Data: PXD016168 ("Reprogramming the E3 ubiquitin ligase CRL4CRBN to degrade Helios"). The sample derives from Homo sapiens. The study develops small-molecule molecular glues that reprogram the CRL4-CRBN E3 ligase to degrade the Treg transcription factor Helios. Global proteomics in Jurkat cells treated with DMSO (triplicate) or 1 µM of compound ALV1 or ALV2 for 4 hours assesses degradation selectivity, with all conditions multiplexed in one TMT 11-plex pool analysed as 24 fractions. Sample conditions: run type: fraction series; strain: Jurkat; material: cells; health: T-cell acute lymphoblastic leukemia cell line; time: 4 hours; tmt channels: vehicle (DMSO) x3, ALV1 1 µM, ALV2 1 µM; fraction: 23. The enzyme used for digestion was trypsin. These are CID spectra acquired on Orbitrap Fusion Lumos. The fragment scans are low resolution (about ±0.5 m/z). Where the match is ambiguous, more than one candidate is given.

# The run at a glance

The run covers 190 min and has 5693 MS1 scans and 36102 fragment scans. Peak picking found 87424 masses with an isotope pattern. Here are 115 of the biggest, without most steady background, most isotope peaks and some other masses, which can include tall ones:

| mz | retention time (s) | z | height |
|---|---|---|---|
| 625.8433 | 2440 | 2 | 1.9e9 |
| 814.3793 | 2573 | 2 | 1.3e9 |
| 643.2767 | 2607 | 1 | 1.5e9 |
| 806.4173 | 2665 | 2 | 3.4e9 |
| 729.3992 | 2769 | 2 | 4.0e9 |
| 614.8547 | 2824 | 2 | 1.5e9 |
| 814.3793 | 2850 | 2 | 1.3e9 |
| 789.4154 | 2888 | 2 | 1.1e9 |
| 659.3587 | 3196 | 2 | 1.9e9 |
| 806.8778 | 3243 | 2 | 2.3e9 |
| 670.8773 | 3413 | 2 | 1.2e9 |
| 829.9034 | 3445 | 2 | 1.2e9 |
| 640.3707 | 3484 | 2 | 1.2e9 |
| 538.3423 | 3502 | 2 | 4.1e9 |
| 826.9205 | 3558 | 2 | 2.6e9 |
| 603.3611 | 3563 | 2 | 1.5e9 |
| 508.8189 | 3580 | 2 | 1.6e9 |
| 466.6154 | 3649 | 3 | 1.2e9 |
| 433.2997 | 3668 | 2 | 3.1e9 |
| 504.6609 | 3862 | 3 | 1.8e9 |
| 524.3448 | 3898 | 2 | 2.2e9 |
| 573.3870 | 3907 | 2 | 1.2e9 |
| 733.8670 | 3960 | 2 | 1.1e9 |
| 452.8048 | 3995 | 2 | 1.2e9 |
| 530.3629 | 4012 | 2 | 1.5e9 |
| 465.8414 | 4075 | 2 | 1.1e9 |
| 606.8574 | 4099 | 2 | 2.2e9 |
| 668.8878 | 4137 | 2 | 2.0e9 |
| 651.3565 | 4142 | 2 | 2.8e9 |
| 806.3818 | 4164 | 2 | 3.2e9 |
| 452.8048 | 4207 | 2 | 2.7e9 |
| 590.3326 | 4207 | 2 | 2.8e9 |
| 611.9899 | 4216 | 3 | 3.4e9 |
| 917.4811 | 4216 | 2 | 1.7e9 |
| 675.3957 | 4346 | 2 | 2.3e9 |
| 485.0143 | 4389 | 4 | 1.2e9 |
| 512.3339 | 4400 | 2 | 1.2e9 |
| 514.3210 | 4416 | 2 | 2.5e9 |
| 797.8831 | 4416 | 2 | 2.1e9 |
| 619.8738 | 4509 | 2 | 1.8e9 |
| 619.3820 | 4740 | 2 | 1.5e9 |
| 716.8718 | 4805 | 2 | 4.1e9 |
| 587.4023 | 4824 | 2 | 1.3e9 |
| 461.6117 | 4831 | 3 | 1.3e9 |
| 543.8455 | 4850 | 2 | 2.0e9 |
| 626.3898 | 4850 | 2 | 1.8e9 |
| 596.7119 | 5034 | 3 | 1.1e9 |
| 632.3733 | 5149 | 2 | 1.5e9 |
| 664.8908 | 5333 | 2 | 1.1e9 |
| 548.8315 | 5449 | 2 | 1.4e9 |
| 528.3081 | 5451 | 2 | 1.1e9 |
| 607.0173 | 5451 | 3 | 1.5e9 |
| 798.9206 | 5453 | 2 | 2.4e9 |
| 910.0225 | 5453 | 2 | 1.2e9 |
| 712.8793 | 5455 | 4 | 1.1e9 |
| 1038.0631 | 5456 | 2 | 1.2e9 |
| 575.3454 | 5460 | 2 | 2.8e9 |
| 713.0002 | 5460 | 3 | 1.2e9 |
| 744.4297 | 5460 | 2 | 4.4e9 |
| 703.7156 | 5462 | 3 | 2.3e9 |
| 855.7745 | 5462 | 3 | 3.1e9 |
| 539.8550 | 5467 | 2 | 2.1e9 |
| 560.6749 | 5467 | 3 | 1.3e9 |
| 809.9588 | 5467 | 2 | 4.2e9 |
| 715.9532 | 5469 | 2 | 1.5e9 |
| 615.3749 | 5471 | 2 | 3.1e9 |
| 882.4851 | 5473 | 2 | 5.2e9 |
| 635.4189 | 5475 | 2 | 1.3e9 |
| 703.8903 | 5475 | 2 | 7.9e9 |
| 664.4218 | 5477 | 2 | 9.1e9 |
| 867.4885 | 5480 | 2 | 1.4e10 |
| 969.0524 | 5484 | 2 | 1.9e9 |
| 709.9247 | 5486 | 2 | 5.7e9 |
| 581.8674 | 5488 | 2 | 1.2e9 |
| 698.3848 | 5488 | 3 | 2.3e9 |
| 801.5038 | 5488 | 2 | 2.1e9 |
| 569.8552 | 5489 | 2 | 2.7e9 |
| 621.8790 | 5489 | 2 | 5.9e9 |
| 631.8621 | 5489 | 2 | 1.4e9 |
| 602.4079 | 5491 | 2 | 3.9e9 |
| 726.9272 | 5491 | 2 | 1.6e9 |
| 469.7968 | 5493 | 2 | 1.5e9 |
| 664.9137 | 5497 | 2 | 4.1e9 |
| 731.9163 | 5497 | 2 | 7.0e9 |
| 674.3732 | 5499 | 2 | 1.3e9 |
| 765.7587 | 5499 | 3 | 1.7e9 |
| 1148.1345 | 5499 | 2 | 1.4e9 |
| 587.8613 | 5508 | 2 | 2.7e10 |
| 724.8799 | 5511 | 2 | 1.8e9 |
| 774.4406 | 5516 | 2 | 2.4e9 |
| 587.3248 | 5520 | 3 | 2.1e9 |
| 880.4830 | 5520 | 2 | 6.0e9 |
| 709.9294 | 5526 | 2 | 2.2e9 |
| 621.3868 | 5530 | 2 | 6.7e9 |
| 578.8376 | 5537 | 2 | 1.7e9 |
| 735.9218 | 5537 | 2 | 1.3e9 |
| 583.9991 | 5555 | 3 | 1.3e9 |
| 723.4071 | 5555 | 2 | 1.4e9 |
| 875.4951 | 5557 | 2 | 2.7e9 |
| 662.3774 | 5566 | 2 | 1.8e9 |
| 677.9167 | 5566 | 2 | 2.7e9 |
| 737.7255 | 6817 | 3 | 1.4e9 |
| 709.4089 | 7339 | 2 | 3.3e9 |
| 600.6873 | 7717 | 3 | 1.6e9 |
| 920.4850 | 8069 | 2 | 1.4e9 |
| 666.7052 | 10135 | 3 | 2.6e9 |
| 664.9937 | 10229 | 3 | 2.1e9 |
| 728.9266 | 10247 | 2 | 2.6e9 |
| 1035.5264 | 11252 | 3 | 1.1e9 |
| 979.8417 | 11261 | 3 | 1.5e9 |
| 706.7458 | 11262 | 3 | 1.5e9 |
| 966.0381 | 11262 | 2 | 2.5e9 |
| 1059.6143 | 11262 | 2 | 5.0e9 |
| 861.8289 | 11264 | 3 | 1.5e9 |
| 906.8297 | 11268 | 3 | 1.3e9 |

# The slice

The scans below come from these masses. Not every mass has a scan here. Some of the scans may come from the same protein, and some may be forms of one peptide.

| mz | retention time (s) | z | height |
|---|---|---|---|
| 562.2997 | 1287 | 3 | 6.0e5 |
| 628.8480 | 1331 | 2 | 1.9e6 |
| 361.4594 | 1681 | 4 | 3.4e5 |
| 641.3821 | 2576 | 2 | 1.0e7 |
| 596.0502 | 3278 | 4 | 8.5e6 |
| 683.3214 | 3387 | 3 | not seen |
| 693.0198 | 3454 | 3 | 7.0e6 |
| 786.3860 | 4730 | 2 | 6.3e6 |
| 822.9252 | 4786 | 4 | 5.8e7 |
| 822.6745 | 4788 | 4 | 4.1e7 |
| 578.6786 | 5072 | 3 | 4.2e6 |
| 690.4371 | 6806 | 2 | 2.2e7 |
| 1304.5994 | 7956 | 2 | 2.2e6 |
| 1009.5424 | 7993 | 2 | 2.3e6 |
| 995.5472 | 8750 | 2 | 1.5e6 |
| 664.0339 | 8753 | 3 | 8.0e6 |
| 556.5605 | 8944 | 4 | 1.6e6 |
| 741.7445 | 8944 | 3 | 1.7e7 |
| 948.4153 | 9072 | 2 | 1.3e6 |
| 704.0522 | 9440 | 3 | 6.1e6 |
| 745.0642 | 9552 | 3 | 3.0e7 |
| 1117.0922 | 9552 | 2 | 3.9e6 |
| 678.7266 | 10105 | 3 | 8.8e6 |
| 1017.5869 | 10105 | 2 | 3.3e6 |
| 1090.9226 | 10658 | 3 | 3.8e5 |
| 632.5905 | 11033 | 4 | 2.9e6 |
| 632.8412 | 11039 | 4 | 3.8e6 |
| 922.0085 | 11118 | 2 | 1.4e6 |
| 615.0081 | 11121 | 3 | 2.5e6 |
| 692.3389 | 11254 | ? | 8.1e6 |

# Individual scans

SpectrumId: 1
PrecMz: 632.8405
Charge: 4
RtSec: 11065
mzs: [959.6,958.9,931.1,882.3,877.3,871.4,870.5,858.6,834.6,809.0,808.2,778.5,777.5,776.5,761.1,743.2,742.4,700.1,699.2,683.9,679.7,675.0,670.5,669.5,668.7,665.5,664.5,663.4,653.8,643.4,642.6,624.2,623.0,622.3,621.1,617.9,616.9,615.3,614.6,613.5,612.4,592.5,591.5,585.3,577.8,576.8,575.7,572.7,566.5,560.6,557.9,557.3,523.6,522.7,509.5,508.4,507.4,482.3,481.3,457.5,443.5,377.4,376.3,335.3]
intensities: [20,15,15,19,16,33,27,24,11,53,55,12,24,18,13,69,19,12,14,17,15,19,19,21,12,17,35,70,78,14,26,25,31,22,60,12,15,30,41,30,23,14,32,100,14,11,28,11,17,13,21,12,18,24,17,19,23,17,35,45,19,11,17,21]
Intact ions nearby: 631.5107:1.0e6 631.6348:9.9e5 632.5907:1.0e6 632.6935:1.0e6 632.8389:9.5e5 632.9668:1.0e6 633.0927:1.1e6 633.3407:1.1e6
Rank 1: [TMT6plex]-NHMGPFMSILQEHIGVMK[TMT6plex] via the M+1 peak
ID confidence: confident, 99%
From: HEAT repeat-containing protein 1 (HEATR1, Q9H583)
Interpreted peaks:
b4²⁺ 335.3
y1 376.3
b6²⁺ or y6²⁺ 457.5
b2 481.3
y2 507.4
b8²⁺ 566.5
b3 612.4
b9²⁺ 623.0
y9²⁺ 642.6
y4 663.4
y4 13C 664.5
b4 669.5
b10²⁺ 679.7
y10²⁺ 699.2
y5 776.5
y12²⁺ or b12²⁺ 808.2
y15²⁺ 958.9

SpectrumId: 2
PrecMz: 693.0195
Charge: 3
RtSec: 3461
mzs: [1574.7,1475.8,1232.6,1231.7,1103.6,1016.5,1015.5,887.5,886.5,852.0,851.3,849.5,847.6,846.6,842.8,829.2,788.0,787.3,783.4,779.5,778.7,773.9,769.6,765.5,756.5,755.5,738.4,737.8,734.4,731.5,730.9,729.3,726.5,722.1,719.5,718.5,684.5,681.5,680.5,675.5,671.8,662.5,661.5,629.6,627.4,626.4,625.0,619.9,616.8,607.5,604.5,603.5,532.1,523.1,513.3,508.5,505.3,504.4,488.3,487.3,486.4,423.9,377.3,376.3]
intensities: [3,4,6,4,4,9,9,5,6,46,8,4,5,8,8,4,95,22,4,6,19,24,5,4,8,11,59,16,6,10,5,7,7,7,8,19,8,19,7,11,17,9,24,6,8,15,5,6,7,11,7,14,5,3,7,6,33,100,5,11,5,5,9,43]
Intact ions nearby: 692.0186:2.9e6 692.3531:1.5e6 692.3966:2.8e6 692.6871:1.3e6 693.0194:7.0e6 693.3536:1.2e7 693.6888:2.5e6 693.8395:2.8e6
Rank 1: RGDALIEMESEQDVQK[TMT6plex]
ID confidence: confident, 99%
From: G-rich sequence factor 1 (GRSF1, Q12849)
Interpreted peaks:
y1 376.3
y1 13C 377.3
y5²⁺ 423.9
y2-H2O 486.4
y2-NH3 487.3
y2 504.4
y2 13C 505.3
b9²⁺ 508.5
b5 513.3
y3 603.5
y3 13C 604.5
b11-H2O²⁺ 607.5
b11²⁺ 616.8
b6 626.4
b12²⁺ 680.5
y4 718.5
y4 13C 719.5
y10²⁺ 726.5
b13²⁺ 737.8
b7 755.5
y11-H2O²⁺ 773.9
b14²⁺ 787.3
y5 846.6
y5 13C 847.6
b15²⁺ 851.3
b8 886.5
b9 1015.5
b11 1231.7

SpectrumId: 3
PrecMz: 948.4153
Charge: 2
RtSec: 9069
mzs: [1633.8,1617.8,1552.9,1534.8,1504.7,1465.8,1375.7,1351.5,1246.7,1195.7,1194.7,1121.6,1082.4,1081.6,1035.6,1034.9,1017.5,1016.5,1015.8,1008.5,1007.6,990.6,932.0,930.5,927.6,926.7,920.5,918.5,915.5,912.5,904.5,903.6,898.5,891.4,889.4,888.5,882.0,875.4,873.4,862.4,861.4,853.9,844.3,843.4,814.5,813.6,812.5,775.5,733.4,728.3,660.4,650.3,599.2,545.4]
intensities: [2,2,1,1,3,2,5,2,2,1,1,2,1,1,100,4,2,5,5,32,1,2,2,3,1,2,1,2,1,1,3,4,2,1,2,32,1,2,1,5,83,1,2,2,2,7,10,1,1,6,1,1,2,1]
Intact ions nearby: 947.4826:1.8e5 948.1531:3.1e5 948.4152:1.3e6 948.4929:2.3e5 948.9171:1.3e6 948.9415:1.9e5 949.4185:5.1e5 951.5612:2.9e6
Rank 1: [TMT6plex]-DSLDDLFPNEEEED
ID confidence: confident, 99%
From: Kinesin light chain 4 (KLC4, Q9NSK0)
Interpreted peaks:
y5 650.3
y7 861.4
y7 13C 862.4
b6 888.5
b6 13C 889.4
y8 1008.5
b7 1035.6
y9 1121.6
b9 1246.7
y11 1351.5
b10 1375.7
b11 1504.7
b12 1633.8

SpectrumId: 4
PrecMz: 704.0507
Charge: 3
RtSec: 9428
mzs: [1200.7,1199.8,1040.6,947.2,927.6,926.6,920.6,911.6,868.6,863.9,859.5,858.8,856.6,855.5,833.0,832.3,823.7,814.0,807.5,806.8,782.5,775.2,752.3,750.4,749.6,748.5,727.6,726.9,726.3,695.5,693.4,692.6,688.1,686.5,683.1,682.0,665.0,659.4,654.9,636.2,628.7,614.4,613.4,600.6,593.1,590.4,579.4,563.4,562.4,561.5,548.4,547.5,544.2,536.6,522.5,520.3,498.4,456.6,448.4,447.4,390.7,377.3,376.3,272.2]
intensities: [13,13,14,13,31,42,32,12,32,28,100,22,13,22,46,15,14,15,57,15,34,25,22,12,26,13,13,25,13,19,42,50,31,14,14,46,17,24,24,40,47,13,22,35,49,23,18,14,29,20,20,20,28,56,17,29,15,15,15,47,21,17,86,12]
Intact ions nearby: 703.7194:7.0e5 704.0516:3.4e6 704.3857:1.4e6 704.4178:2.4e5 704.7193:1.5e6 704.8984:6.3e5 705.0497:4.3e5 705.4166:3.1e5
Rank 1: [TMT6plex]-VIHNSMC[Carbamidomethyl]IAEIDLIPR
ID confidence: confident, 99%
From: TGF-beta receptor type-1 (TGFBR1, P36897)
Interpreted peaks:
y2 272.2
b5²⁺ 390.7
b6²⁺ 456.6
y4 498.4
y9²⁺ 520.3
b7²⁺ 536.6
b3-H2O 561.5
b3 579.4
b8²⁺ 593.1
y10²⁺ 600.6
y5 613.4
b9²⁺ 628.7
b10²⁺ 692.6
y6 726.3
b11²⁺ 749.6
b12²⁺ 806.8
y7 855.5
y7 13C 856.6
b13²⁺ 863.9
y8 926.6
y8 13C 927.6
y10 1199.8

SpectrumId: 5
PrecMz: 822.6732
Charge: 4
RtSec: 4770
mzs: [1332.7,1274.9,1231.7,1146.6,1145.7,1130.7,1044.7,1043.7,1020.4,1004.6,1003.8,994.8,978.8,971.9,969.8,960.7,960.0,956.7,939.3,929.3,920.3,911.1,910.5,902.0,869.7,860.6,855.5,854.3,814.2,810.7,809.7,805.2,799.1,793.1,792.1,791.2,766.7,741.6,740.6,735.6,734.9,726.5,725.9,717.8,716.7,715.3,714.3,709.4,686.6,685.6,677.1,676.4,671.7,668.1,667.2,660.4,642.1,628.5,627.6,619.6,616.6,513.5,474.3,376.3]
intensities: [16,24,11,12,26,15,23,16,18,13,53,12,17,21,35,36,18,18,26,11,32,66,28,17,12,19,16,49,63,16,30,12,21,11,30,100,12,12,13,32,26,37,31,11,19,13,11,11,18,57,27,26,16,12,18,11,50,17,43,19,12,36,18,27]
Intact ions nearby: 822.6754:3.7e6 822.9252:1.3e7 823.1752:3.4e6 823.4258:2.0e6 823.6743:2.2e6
Rank 1: [TMT6plex]-EDSVSLNGNHSVLSSTVTTSSTDLNHK[TMT6plex]
ID confidence: confident, 99%
From: Transcription factor 12 (TCF12, Q99081)
Interpreted peaks:
y1 376.3
b2 474.3
y2 513.5
y9²⁺ 616.6
y3 627.6
y3 13C 628.5
b10²⁺ 642.1
b4 660.4
y10²⁺ 667.2
b11²⁺ 685.6
y18³⁺ 715.3
y11²⁺ 716.7
y4 740.6
y14²⁺ 854.3
b6 860.6
b15-H2O²⁺ 869.7
b16-H2O²⁺ 920.3
b16²⁺ 929.3
y6 956.7
y16²⁺ 960.0
b17-H2O²⁺ 969.8
b17²⁺ 978.8
y17²⁺ 1003.8
y7 1043.7
y8 1130.7
b9 1145.7
b9 13C 1146.6
y9 1231.7
b23²⁺ 1274.9
y10 1332.7

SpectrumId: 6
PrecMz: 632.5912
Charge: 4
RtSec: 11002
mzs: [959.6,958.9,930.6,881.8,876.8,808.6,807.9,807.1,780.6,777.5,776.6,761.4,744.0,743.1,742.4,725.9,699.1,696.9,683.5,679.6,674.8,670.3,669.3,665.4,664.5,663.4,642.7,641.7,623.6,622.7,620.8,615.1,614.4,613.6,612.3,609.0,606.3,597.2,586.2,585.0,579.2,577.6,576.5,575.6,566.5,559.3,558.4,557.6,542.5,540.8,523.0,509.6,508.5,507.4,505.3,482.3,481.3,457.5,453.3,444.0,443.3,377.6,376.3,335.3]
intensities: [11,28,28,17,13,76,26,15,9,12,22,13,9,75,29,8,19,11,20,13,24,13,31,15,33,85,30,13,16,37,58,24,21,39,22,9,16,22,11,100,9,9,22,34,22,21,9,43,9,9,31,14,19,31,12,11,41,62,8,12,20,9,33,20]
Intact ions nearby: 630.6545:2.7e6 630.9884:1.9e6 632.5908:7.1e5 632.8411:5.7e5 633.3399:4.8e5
Rank 1: [TMT6plex]-NHMGPFMSILQEHIGVMK[TMT6plex]
ID confidence: confident, 99%
From: HEAT repeat-containing protein 1 (HEATR1, Q9H583)
Interpreted peaks:
b4²⁺ 335.3
y1 376.3
a2 453.3
b6²⁺ or y6²⁺ 457.5
b2 481.3
b2 13C 482.3
y2 507.4
b7²⁺ 523.0
b13³⁺ 585.0
y3 606.3
b3 612.3
b14³⁺ or b9²⁺ 622.7
y9²⁺ 642.7
y4 663.4
y4 13C 664.5
b4 669.3
b4 13C 670.3
b10²⁺ 679.6
y10²⁺ 699.1
y11²⁺ 742.4
y5 776.6
y5 13C 777.5
b12²⁺ or y12²⁺ 807.9

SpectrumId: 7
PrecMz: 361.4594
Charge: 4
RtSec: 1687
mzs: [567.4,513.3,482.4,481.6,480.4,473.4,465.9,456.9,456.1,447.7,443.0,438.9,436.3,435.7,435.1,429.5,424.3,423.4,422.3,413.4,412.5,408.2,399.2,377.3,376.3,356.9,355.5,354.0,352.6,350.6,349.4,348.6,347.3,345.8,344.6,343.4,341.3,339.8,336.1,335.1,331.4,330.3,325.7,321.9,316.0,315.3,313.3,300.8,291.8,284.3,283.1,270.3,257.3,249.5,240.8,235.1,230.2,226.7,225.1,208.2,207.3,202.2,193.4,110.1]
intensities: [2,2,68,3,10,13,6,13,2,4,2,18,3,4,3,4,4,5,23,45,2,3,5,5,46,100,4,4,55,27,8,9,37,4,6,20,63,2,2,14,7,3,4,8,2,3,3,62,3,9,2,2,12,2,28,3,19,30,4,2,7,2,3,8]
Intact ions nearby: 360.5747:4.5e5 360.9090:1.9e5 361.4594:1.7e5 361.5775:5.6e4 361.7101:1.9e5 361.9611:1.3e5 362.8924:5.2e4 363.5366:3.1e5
Rank 1: [TMT6plex]-LHSFESHK[TMT6plex]
ID confidence: confident, 99%
From: Histone-binding protein RBBP4 (RBBP4, Q09028)
Interpreted peaks:
H immonium 110.1
b2²⁺ 240.8
y2²⁺ 257.3
b3²⁺ 284.3
y3²⁺ 300.8
a1 315.3
b1 343.4
y1 376.3
y1 13C 377.3
b5-H2O²⁺ 413.4
b5²⁺ 422.3
y5²⁺ 438.9
b6-H2O²⁺ 456.9
y6-H2O²⁺ 473.4
b2 480.4
b2 13C 481.6
y6²⁺ 482.4
b3 567.4

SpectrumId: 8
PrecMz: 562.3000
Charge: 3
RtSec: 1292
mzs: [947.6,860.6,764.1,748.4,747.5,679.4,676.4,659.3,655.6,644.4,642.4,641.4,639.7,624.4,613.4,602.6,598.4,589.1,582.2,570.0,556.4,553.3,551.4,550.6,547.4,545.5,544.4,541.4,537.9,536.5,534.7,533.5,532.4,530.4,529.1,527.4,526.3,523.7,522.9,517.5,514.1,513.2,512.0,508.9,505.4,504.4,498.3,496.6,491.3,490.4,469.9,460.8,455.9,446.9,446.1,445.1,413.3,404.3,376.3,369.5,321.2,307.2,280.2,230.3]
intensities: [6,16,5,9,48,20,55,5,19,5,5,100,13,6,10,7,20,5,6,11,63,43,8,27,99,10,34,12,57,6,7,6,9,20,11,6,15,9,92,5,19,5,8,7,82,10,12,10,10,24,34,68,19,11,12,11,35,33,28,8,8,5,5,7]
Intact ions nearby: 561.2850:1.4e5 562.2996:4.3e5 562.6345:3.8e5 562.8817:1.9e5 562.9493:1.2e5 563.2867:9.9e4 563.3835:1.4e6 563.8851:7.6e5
Rank 1: [TMT6plex]-C[Carbamidomethyl]NHPSLAEGNK[TMT6plex]
ID confidence: confident, 99%
From: Nucleolar protein 14 (NOP14, P78316)
Interpreted peaks:
b3²⁺ 321.2
y1 376.3
b5-H2O²⁺ 404.3
b5²⁺ 413.3
b6-H2O²⁺ 460.8
b6²⁺ 469.9
y2 490.4
y2 13C 491.3
b2 504.4
b7²⁺ 505.4
y8²⁺ 522.9
y3-NH3 530.4
y3 547.4
p-H2O³⁺ 556.4
b8²⁺ 570.0
b9²⁺ 598.4
a3 613.4
b3-NH3 624.4
b3 641.4
b3 13C 642.4
b10²⁺ 655.6
y4-NH3 659.3
y4 676.4
y5 747.5
y5 13C 748.4
y6 860.6
y7 947.6

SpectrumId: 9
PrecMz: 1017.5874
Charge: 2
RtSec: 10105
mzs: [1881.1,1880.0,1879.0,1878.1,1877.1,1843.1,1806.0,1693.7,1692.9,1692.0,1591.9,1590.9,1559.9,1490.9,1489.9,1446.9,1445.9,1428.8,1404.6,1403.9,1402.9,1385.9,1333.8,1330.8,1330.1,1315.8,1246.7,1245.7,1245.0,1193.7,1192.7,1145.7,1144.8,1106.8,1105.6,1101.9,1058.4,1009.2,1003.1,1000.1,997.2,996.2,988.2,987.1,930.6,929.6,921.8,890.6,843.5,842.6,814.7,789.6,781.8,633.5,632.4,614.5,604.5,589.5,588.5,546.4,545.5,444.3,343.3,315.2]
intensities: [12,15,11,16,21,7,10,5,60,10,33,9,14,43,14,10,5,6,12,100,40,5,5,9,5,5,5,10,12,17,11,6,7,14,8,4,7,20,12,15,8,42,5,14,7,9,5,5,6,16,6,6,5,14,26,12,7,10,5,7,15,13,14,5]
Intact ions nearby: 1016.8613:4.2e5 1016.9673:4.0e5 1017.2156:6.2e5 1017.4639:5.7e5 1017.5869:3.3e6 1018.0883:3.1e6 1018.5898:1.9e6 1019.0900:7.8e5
Rank 1: [TMT6plex]-LTTSPLSSQTSILTSLR
ID confidence: confident, 99%
From: C2 domain-containing protein 3 (C2CD3, Q4AC94)
Interpreted peaks:
b1 343.3
b2 444.3
b3 545.5
b3 13C 546.4
y5 589.5
a4 604.5
b4-H2O 614.5
b4 632.4
b4 13C 633.5
y7 789.6
a6 814.7
b6 842.6
b6 13C 843.5
y8 890.6
b7 929.6
y10 1105.6
b9 1144.8
b9 13C 1145.7
y11 1192.7
b11-NH3 1315.8
y13-NH3 1385.9
y13 1402.9
b12-NH3 1428.8
b12 1445.9
y14 1489.9
y15 1590.9
y16 1692.0
b16-NH3 1843.1

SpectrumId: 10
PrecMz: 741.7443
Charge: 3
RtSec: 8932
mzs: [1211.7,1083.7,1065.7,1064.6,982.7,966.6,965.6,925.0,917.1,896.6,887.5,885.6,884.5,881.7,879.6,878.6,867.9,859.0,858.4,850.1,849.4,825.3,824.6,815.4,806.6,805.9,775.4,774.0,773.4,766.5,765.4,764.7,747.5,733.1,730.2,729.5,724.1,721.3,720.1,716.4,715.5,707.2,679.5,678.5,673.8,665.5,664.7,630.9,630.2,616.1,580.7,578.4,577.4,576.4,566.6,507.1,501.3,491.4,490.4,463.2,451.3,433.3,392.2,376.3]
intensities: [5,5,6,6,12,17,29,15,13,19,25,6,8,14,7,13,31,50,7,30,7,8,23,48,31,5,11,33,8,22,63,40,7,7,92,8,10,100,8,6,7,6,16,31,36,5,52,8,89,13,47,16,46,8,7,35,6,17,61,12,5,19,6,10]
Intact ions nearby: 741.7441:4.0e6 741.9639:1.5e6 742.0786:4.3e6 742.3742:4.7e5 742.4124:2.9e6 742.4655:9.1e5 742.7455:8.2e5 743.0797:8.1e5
Rank 1: [TMT6plex]-QELFHQFVSLSTSGGK[TMT6plex]
ID confidence: confident, 99%
From: HEAT repeat-containing protein 1 (HEATR1, Q9H583)
Interpreted peaks:
y1 376.3
y2 433.3
y3 490.4
y3 13C 491.4
b6²⁺ 507.1
y4 577.4
y4 13C 578.4
b7²⁺ 580.7
b8²⁺ 630.2
b9²⁺ 673.8
y5 678.5
y5 13C 679.5
b4-H2O 729.5
b10²⁺ 730.2
y6 765.4
y6 13C 766.5
b11²⁺ 773.4
b13²⁺ 867.9
y7 878.6
y7 13C 879.6
b5 884.5
b5 13C 885.6
b14-NH3²⁺ or b14-H2O²⁺ 887.5
y8 965.6
y8 13C 966.6
y9 1064.6
y10 1211.7

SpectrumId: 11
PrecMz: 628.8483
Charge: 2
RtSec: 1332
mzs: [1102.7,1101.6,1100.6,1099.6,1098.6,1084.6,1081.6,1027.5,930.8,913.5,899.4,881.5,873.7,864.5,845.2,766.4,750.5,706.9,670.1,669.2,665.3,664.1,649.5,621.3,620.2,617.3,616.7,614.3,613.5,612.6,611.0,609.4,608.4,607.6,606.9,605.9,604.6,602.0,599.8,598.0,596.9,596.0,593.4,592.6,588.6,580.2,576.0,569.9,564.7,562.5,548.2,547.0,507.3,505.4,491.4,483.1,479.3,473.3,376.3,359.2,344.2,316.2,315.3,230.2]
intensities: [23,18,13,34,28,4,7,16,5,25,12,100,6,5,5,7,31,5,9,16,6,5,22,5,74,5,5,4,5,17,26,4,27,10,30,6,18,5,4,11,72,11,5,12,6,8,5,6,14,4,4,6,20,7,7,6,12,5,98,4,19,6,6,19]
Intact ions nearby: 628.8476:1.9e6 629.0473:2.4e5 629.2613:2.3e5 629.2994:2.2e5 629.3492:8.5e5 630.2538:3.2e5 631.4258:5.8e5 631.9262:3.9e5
Rank 1: [TMT6plex]-NYTGTDK[TMT6plex]
ID confidence: confident, 99%
From: Serine/threonine-protein phosphatase 4 regulatory subunit 2 (PPP4R2, Q9NY27)
Interpreted peaks:
b1 344.2
y1-NH3 359.2
y1 376.3
y2-H2O 473.3
a2 479.3
y2 491.4
b2 507.3
y3 592.6
y3 13C 593.4
b3 608.4
b3 13C 609.4
p-H2O²⁺ 620.2
y4 649.5
b4 665.3
y5 750.5
b5 766.4
b6-NH3 864.5
b6 881.5
y6 913.5

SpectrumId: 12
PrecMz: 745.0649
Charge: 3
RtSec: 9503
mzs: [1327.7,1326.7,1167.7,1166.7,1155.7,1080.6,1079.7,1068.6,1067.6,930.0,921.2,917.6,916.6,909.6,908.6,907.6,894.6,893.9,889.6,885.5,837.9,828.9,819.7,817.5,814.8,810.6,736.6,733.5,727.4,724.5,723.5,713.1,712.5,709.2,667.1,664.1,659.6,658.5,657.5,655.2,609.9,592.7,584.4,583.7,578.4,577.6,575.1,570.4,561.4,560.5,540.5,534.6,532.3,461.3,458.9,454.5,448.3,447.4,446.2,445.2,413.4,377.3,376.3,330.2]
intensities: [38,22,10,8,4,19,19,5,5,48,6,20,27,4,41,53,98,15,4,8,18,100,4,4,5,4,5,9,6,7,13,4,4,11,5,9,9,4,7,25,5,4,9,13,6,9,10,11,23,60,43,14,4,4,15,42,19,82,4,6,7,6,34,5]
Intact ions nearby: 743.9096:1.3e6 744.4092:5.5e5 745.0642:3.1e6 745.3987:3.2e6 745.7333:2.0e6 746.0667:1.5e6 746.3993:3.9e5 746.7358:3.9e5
Rank 1: [TMT6plex]-NLLSC[Carbamidomethyl]VYSC[Carbamidomethyl]PSYIAK[TMT6plex]
ID confidence: confident, 99%
From: HEAT repeat-containing protein 1 (HEATR1, Q9H583)
Interpreted peaks:
y1 376.3
y1 13C 377.3
y2 447.4
y2 13C 448.3
y6²⁺ 454.5
b6²⁺ 458.9
y7²⁺ 534.6
b7²⁺ 540.5
y3 560.5
y3 13C 561.4
b3 570.4
b8-H2O²⁺ 575.1
b8²⁺ 583.7
b9-H2O²⁺ 655.2
b4 657.5
b4 13C 658.5
y9²⁺ 659.6
b9²⁺ 664.1
y10²⁺ 709.2
b10²⁺ 712.5
y4 723.5
y4 13C 724.5
y5 810.6
b5 817.5
b12²⁺ 837.9
b13²⁺ 893.9
y6 907.6
b6 916.6
b6 13C 917.6
y7 1067.6
b7 1079.7
b8 1166.7
b9 1326.7

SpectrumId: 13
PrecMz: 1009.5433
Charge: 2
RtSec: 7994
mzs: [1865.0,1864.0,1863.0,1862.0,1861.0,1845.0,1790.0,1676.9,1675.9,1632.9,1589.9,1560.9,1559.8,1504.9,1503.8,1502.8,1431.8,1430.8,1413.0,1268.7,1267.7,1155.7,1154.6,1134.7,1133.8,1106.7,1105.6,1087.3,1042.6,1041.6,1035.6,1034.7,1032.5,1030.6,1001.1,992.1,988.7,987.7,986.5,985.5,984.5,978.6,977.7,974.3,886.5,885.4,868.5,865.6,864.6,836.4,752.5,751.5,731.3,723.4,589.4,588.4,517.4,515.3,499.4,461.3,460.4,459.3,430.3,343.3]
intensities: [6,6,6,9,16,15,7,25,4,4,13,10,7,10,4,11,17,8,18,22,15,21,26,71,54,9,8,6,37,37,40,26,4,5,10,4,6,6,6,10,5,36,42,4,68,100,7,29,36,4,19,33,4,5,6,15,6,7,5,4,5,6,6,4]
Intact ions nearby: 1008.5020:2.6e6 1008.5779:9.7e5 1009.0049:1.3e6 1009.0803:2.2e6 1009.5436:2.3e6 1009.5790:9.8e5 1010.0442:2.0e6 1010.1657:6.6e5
Rank 1: [TMT6plex]-LSSAYLLGVPGSEQPDR
ID confidence: confident, 99%
From: Arf-GAP with Rho-GAP domain, ANK repeat and PH domain-containing protein 1 (ARAP1, Q96P48)
Interpreted peaks:
b1 343.3
b2 430.3
b3-H2O 499.4
y4 515.3
b3 517.4
b4 588.4
b4 13C 589.4
a5 723.4
y6 731.3
b5 751.5
b5 13C 752.5
b6 864.6
y8-NH3 868.5
y8 885.4
y8 13C 886.5
b7 977.7
y9 984.5
b8 1034.7
y10 1041.6
b9 1133.8
y11 1154.6
y11 13C 1155.7
y12 1267.7
y13 1430.8
y16 1675.9

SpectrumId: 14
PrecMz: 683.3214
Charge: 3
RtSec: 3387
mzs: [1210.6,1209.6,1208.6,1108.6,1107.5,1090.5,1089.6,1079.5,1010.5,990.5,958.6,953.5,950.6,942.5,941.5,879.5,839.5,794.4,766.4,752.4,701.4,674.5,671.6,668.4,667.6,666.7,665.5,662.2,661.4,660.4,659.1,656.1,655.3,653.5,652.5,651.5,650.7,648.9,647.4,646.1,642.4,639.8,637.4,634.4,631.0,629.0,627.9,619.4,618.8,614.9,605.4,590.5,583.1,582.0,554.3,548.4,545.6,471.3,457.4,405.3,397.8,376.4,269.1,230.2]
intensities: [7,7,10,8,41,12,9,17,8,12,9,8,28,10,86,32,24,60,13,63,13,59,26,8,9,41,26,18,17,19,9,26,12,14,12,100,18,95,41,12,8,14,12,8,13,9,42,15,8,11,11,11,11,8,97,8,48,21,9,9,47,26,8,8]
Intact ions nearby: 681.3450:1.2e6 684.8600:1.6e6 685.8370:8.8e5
Rank 1: [TMT6plex]-M[Oxidation]NGVM[Oxidation]FPGNSPSYTER
ID confidence: confident, 99%
From: Serine/threonine-protein phosphatase 4 regulatory subunit 2 (PPP4R2, Q9NY27)
Interpreted peaks:
b5²⁺ 397.8
y3 405.3
y10²⁺ 554.3
b9²⁺ 605.4
y11²⁺ 627.9
y5-H2O 637.4
b10-H2O²⁺ 639.8
b4 647.4
b10²⁺ 648.9
y5 655.3
y12²⁺ 701.4
y6 752.4
b5 794.4
y7 839.5
b6 941.5
b6 13C 942.5
y8 953.5
y9 1010.5
y10-H2O 1089.6
y10-NH3 1090.5
y10 1107.5
y10 13C 1108.6
b9 1209.6

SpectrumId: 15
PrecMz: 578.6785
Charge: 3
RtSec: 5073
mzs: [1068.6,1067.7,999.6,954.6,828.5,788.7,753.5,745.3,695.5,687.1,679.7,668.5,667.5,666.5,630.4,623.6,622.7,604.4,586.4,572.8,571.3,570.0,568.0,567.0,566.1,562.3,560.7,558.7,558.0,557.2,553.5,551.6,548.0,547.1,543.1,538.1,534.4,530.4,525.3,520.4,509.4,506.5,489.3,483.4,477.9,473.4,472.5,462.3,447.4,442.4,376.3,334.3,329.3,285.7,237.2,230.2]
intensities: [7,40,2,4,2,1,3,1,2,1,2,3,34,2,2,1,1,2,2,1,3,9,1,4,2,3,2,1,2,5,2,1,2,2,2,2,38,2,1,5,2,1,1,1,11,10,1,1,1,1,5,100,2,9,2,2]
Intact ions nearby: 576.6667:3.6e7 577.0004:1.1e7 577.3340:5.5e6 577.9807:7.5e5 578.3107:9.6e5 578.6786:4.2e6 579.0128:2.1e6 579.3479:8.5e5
Rank 1: [TMT6plex]-EVVPQDGIPPPK[TMT6plex]
ID confidence: confident, 99%
From: Protein virilizer homolog (VIRMA, Q69YN4)
Interpreted peaks:
y2²⁺ 237.2
y3²⁺ 285.7
y4²⁺ 334.3
y1 376.3
y2 473.4
b7²⁺ 477.9
b8²⁺ 534.4
y4 667.5
y4 13C 668.5
b7 954.6
b8 1067.7
b8 13C 1068.6

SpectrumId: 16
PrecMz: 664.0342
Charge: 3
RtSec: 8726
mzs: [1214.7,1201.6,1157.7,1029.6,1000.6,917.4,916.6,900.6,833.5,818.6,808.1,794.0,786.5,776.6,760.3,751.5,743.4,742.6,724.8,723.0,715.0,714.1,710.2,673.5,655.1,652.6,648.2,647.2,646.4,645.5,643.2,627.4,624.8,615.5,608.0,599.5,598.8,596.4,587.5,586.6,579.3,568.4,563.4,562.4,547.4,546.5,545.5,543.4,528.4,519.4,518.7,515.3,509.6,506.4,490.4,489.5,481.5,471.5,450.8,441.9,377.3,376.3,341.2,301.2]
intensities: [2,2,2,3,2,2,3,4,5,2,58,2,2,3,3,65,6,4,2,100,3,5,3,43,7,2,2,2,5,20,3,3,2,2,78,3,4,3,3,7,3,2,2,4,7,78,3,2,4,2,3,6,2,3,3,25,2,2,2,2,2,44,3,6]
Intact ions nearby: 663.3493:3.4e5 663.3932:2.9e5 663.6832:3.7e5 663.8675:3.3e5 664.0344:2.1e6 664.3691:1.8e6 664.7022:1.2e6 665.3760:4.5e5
Rank 1: [TMT6plex]-APGMNSLEQGMVGLK[TMT6plex]
ID confidence: confident, 99%
From: YTH domain-containing family protein 1 (YTHDF1, Q9BYJ9)
Interpreted peaks:
b1 301.2
y1 376.3
y1 13C 377.3
y2-H2O 471.5
y7²⁺ 481.5
y2 489.5
y2 13C 490.4
b8²⁺ 515.3
y3-H2O 528.4
y3 546.5
y3 13C 547.4
b9²⁺ 579.3
b10-H2O²⁺ 598.8
b10²⁺ 608.0
y4 645.5
y4 13C 646.4
b11²⁺ 673.5
b12²⁺ 723.0
b13²⁺ 751.5
y5 776.6
b14²⁺ 808.1
y6 833.5
b7 900.6
b8 1029.6
b9 1157.7
b10 1214.7

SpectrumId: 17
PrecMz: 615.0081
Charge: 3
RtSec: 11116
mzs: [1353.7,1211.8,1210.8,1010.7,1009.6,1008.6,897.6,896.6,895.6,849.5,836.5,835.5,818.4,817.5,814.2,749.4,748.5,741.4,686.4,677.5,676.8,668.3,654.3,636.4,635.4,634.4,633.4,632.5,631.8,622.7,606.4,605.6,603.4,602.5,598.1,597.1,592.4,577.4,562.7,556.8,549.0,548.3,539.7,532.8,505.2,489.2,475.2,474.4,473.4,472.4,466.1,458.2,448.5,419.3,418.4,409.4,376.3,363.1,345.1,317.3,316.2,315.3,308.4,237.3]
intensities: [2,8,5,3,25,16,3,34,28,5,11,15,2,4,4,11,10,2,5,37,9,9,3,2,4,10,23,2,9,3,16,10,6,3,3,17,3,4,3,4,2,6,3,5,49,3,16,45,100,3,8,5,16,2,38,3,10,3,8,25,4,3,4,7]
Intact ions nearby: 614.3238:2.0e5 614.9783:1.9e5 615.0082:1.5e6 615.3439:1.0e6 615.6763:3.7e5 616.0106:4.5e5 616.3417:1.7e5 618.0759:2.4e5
Rank 1: [TMT6plex]-YIELFLN[Deamidated]SC[Carbamidomethyl]PK[TMT6plex]
ID confidence: confident, 98%
From: G-rich sequence factor 1 (GRSF1, Q12849)
Interpreted peaks:
y2²⁺ 237.3
y3²⁺ 317.3
y1 376.3
y5²⁺ 418.4
b5²⁺ 448.5
y2 473.4
b6²⁺ 505.2
y7²⁺ 548.3
b8-H2O²⁺ 597.1
y3 633.4
y3 13C 634.4
b4 748.5
y5-H2O 817.5
y5 835.5
b5 895.6
b6 1008.6
b8 1210.8
b9-NH3 1353.7

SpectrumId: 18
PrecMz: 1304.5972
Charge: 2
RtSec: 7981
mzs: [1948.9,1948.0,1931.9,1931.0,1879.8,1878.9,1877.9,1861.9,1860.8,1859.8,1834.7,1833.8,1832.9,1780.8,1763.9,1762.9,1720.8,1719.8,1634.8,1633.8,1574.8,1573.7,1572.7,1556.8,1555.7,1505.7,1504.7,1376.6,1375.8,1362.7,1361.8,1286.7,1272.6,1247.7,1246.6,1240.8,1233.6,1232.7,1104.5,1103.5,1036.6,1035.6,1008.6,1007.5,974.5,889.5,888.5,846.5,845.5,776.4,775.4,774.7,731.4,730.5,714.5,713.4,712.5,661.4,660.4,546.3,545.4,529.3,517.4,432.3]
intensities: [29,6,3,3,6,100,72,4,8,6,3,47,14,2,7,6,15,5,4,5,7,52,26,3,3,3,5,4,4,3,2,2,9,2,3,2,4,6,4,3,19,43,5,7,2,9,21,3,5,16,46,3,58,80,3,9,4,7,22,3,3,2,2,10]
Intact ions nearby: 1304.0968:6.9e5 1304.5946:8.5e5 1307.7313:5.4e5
Rank 1: [TMT6plex]-DSLDDLFPNEEEEDPSNGLSR via the M+1 peak
ID confidence: tentative, 45%
Other candidates: [TMT6plex]-DSLDDLFPN[Deamidated]EEEEDPSNGLSR (doubtful, 30%); [TMT6plex]-DSLDDLFPNEEEEDPSN[Deamidated]GLSR (doubtful, 20%)
From: Kinesin light chain 4 (KLC4, Q9NSK0)
Interpreted peaks for the leading candidate:
y4 or b2 432.3
a3 517.4
y5-NH3 529.3
b3 545.4
y5 546.3
b4 660.4
b4 13C 661.4
y7-H2O 712.5
y7-NH3 713.4
y7-NH3 13C 714.5
y7 730.5
b5 775.4
b5 13C 776.4
y8 845.5
y8 13C 846.5
b6 888.5
b6 13C 889.5
y9 974.5
a7 1007.5
b7 1035.6
b7 13C 1036.6
y10 1103.5
a8 1104.5
y11 1232.7
y11 13C 1233.6
b9 1246.6
b9 13C 1247.7
b10 1375.8
b10 13C 1376.6
b11 1504.7
b11 13C 1505.7
y14-NH3 1555.7
y14-NH3 13C 1556.8
y14 1572.7
b12 1633.8
b12 13C 1634.8
y15 1719.8
b13 1762.9
b13 13C 1763.9
y16 1832.9
b14-H2O 1859.8
b14-NH3 1860.8
b14-NH3 13C 1861.9
b14 1877.9
b14 13C 1878.9
y17-NH3 1931.0
y17-NH3 13C 1931.9
y17 1948.0

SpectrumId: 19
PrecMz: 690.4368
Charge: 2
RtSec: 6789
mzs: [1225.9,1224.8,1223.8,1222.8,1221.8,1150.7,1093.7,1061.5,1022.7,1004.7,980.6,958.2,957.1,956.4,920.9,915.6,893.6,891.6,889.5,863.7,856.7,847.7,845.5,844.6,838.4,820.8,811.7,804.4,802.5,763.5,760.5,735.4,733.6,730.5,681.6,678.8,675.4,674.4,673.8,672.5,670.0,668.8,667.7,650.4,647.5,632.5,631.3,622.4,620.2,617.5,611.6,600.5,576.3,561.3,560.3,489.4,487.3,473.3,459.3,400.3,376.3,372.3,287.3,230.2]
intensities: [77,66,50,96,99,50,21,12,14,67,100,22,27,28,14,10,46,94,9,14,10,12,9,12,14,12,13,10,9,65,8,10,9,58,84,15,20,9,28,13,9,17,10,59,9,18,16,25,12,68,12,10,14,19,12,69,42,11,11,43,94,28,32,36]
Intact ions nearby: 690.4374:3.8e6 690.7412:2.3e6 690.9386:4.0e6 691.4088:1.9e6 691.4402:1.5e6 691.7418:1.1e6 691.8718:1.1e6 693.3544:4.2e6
Rank 1: [TMT6plex]-GLSYLQLK[TMT6plex]
ID confidence: confident, 99%
From: Protein virilizer homolog (VIRMA, Q69YN4)
Interpreted peaks:
b1 287.3
a2 372.3
y1 376.3
b2 400.3
a3 459.3
b3 487.3
y2 489.4
y3-NH3 600.5
y3 617.5
a4 622.4
b4-H2O 632.5
b4 650.4
p-H2O²⁺ 681.6
y4 730.5
b5 763.5
b6 891.6
y5 893.6
y6 980.6
b7 1004.7
y7 1093.7

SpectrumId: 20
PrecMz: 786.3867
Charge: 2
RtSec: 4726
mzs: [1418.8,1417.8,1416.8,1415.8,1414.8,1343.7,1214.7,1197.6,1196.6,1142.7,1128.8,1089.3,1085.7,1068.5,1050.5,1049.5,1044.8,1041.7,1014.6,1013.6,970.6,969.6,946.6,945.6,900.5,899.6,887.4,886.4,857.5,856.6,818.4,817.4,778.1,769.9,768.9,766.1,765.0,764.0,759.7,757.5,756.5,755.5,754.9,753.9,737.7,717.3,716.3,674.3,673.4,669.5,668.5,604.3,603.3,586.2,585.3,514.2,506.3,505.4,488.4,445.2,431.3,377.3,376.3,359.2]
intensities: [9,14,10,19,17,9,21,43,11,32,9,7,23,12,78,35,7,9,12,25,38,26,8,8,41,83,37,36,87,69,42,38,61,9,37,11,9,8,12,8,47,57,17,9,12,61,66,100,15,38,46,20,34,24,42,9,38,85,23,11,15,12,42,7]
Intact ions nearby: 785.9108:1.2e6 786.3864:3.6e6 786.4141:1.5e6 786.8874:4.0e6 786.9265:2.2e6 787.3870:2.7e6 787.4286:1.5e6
Rank 1: [Acetyl]-SDEASAITSYEK[TMT6plex]
ID confidence: confident, 99%
From: Protein FAM199X (FAM199X, Q6PEV8)
Interpreted peaks:
y1-NH3 359.2
y1 376.3
y1 13C 377.3
b4 445.2
y2-NH3 488.4
y2 505.4
y2 13C 506.3
b5-H2O 514.2
b6-H2O 585.3
b6 603.3
y3 668.5
b7 716.3
y4 755.5
b8 817.4
y5 856.6
b9-H2O 886.4
y6 969.6
b10-H2O 1049.5
b11 1196.6

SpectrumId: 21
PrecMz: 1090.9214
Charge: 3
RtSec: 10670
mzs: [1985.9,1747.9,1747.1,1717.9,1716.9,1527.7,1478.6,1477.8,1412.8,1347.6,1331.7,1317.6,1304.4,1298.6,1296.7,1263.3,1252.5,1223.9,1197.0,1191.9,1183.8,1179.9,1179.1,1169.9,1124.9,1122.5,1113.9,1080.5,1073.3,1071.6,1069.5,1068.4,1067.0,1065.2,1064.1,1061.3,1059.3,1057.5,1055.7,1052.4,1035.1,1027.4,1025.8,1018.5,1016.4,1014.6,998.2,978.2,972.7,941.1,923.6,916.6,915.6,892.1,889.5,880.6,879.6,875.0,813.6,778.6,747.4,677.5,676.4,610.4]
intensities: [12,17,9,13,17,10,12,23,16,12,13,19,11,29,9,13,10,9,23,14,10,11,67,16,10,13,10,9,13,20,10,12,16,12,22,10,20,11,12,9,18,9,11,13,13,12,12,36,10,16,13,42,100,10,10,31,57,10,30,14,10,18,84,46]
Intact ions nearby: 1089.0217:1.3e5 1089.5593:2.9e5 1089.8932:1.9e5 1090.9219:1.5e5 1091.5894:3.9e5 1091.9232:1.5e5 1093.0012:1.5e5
Rank 1: [TMT6plex]-SPPVPATPPEPLPTTTEDEGLPAAPPIPPR
ID confidence: fairly confident, 90%
From: Arf-GAP with Rho-GAP domain, ANK repeat and PH domain-containing protein 1 (ARAP1, Q96P48)
Interpreted peaks:
b4 610.4
y6 676.4
y6 13C 677.5
y7 747.4
b6 778.6
b7 879.6
b7 13C 880.6
y9 915.6
y9 13C 916.6
y20²⁺ 1035.1
b9-H2O 1055.7
b21²⁺ 1179.1
y23²⁺ 1197.0
y26²⁺ 1331.7
b12 1412.8
y29²⁺ 1477.8

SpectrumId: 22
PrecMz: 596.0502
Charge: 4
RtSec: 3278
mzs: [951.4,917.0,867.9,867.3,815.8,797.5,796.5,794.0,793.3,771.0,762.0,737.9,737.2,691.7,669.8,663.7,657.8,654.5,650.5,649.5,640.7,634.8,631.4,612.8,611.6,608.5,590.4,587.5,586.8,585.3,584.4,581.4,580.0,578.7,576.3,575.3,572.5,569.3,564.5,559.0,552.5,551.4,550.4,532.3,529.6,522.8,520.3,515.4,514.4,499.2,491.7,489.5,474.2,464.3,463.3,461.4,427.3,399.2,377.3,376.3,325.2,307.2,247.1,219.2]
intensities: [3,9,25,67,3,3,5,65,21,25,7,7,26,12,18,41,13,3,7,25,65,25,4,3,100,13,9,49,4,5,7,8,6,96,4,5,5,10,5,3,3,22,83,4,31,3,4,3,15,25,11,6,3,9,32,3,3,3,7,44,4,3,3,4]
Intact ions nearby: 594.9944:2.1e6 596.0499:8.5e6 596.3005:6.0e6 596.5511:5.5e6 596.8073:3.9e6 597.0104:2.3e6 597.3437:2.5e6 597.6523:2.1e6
Rank 1: [TMT6plex]-HHYM[Oxidation]DGQTPC[Carbamidomethyl]LFVSSK[TMT6plex]
ID confidence: confident, 99%
From: Mitochondrial Rho GTPase 2 (RHOT2, Q8IXI1)
Interpreted peaks:
y1 376.3
y1 13C 377.3
y2 463.3
y2 13C 464.3
b10³⁺ 491.7
b11³⁺ 529.6
y3-H2O 532.3
y3 550.4
y3 13C 551.4
b12³⁺ 578.7
b8²⁺ 608.5
b13³⁺ 611.6
y4-H2O 631.4
b14³⁺ 640.7
y4 649.5
y4 13C 650.5
b10²⁺ 737.2
b11²⁺ 793.3
y5 796.5
y5 13C 797.5
b12²⁺ 867.3

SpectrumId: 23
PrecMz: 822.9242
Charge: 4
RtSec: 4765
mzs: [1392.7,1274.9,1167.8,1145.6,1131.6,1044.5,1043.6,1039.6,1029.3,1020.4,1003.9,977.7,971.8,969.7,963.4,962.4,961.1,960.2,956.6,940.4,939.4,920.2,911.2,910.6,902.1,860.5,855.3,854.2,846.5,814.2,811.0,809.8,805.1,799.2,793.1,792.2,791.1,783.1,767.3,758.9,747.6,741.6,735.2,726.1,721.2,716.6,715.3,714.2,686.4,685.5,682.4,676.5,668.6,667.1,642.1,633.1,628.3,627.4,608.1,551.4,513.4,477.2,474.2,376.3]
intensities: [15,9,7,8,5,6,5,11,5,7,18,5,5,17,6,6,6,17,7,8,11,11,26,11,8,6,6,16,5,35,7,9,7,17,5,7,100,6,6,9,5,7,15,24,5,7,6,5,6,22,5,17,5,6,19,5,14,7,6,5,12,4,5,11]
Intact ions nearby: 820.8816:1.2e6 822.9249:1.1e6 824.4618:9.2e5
Compared with scan 5, the neutral mass is about 1.00 Da heavier. Shared peaks include that scan's b6, b9, b10²⁺, b11²⁺, b23²⁺, y1, y2 and y17²⁺.
Rank 1: [TMT6plex]-EDSVSLNGNHSVLSSTVTTSSTDLN[Deamidated]HK[TMT6plex]
ID confidence: tentative, 60%
Other candidates: [TMT6plex]-EDSVSLNGNHSVLSSTVTTSSTDLNHK[TMT6plex] via the M+1 peak (doubtful, 35%)
From: Transcription factor 12 (TCF12, Q99081)
Interpreted peaks for the leading candidate:
y1 376.3
b2 474.2
y2 513.4
y3 628.3
b10²⁺ 642.1
b11²⁺ 685.5
b12²⁺ 735.2
y4 741.6
b13²⁺ 791.1
b6 860.5
y15²⁺ 911.2
b16-H2O²⁺ 920.2
y25³⁺ or y6-H2O 939.4
b17-H2O²⁺ 969.7
y17²⁺ 1003.9
b18²⁺ 1029.3
y7 1044.5
y8 1131.6
b9 1145.6
b23²⁺ 1274.9

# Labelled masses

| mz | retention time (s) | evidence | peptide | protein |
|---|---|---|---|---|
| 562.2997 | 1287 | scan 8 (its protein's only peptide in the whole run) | [TMT6plex]-C[Carbamidomethyl]NHPSLAEGNK[TMT6plex] | NOP14 (rests on one peptide) |
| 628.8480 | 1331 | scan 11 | [TMT6plex]-NYTGTDK[TMT6plex] | PPP4R2 |
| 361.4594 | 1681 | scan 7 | [TMT6plex]-LHSFESHK[TMT6plex] | RBBP4 |
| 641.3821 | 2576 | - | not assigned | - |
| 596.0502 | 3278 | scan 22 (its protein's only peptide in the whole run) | [TMT6plex]-HHYM[Oxidation]DGQTPC[Carbamidomethyl]LFVSSK[TMT6plex] | RHOT2 (rests on one peptide) |
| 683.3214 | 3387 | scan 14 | [TMT6plex]-M[Oxidation]NGVM[Oxidation]FPGNSPSYTER | PPP4R2 |
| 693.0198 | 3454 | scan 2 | RGDALIEMESEQDVQK[TMT6plex] | GRSF1 |
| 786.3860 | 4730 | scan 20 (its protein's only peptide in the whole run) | [Acetyl]-SDEASAITSYEK[TMT6plex] | FAM199X (rests on one peptide) |
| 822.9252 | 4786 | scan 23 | [TMT6plex]-EDSVSLNGNHSVLSSTVTTSSTDLN[Deamidated]HK[TMT6plex] (uncertain) | TCF12 |
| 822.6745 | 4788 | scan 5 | [TMT6plex]-EDSVSLNGNHSVLSSTVTTSSTDLNHK[TMT6plex] | TCF12 |
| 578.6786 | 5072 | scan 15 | [TMT6plex]-EVVPQDGIPPPK[TMT6plex] | VIRMA |
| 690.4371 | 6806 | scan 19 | [TMT6plex]-GLSYLQLK[TMT6plex] | VIRMA |
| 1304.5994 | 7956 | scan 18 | [TMT6plex]-DSLDDLFPNEEEEDPSNGLSR via the M+1 peak (uncertain) | KLC4 |
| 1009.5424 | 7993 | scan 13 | [TMT6plex]-LSSAYLLGVPGSEQPDR | ARAP1 |
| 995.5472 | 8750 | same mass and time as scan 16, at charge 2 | [TMT6plex]-APGMNSLEQGMVGLK[TMT6plex] | YTHDF1 |
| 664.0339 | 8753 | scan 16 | [TMT6plex]-APGMNSLEQGMVGLK[TMT6plex] | YTHDF1 |
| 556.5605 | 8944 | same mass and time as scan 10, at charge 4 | [TMT6plex]-QELFHQFVSLSTSGGK[TMT6plex] | HEATR1 |
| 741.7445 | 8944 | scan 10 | [TMT6plex]-QELFHQFVSLSTSGGK[TMT6plex] | HEATR1 |
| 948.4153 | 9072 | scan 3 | [TMT6plex]-DSLDDLFPNEEEED | KLC4 |
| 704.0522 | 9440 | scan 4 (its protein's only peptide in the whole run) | [TMT6plex]-VIHNSMC[Carbamidomethyl]IAEIDLIPR | TGFBR1 (rests on one peptide) |
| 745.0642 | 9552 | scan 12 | [TMT6plex]-NLLSC[Carbamidomethyl]VYSC[Carbamidomethyl]PSYIAK[TMT6plex] | HEATR1 |
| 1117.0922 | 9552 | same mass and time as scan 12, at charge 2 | [TMT6plex]-NLLSC[Carbamidomethyl]VYSC[Carbamidomethyl]PSYIAK[TMT6plex] | HEATR1 |
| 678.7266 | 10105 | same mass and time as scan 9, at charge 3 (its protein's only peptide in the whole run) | [TMT6plex]-LTTSPLSSQTSILTSLR | C2CD3 (rests on one peptide) |
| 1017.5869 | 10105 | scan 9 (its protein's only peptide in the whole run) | [TMT6plex]-LTTSPLSSQTSILTSLR | C2CD3 (rests on one peptide) |
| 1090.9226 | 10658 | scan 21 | [TMT6plex]-SPPVPATPPEPLPTTTEDEGLPAAPPIPPR | ARAP1 |
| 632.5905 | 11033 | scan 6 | [TMT6plex]-NHMGPFMSILQEHIGVMK[TMT6plex] | HEATR1 |
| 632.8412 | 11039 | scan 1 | [TMT6plex]-NHMGPFMSILQEHIGVMK[TMT6plex] via the M+1 peak | HEATR1 |
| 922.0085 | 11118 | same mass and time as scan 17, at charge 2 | [TMT6plex]-YIELFLN[Deamidated]SC[Carbamidomethyl]PK[TMT6plex] | GRSF1 |
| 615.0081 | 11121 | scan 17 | [TMT6plex]-YIELFLN[Deamidated]SC[Carbamidomethyl]PK[TMT6plex] | GRSF1 |
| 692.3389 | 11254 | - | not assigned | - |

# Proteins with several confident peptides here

- Scans 1, 6, 10 and 12: 3 peptides of HEAT repeat-containing protein 1 (HEATR1, Q9H583). These scans cover residues 457-472, 1002-1016 and 1839-1856 of its 2144 residues.
- Scans 2 and 17: 2 peptides of G-rich sequence factor 1 (GRSF1, Q12849). These scans cover residues 193-208 and 468-478 of its 480 residues.
- Scans 3 and 18: 2 peptides of Kinesin light chain 4 (KLC4, Q9NSK0). These scans cover residues 173-193 of its 619 residues.
- Scans 11 and 14: 2 peptides of Serine/threonine-protein phosphatase 4 regulatory subunit 2 (PPP4R2, Q9NY27). These scans cover residues 114-120 and 150-165 of its 417 residues.
- Scans 13 and 21: 2 peptides of Arf-GAP with Rho-GAP domain, ANK repeat and PH domain-containing protein 1 (ARAP1, Q96P48). These scans cover residues 91-120 and 427-443 of its 1450 residues.
- Scans 15 and 19: 2 peptides of Protein virilizer homolog (VIRMA, Q69YN4). These scans cover residues 414-421 and 1664-1675 of its 1812 residues.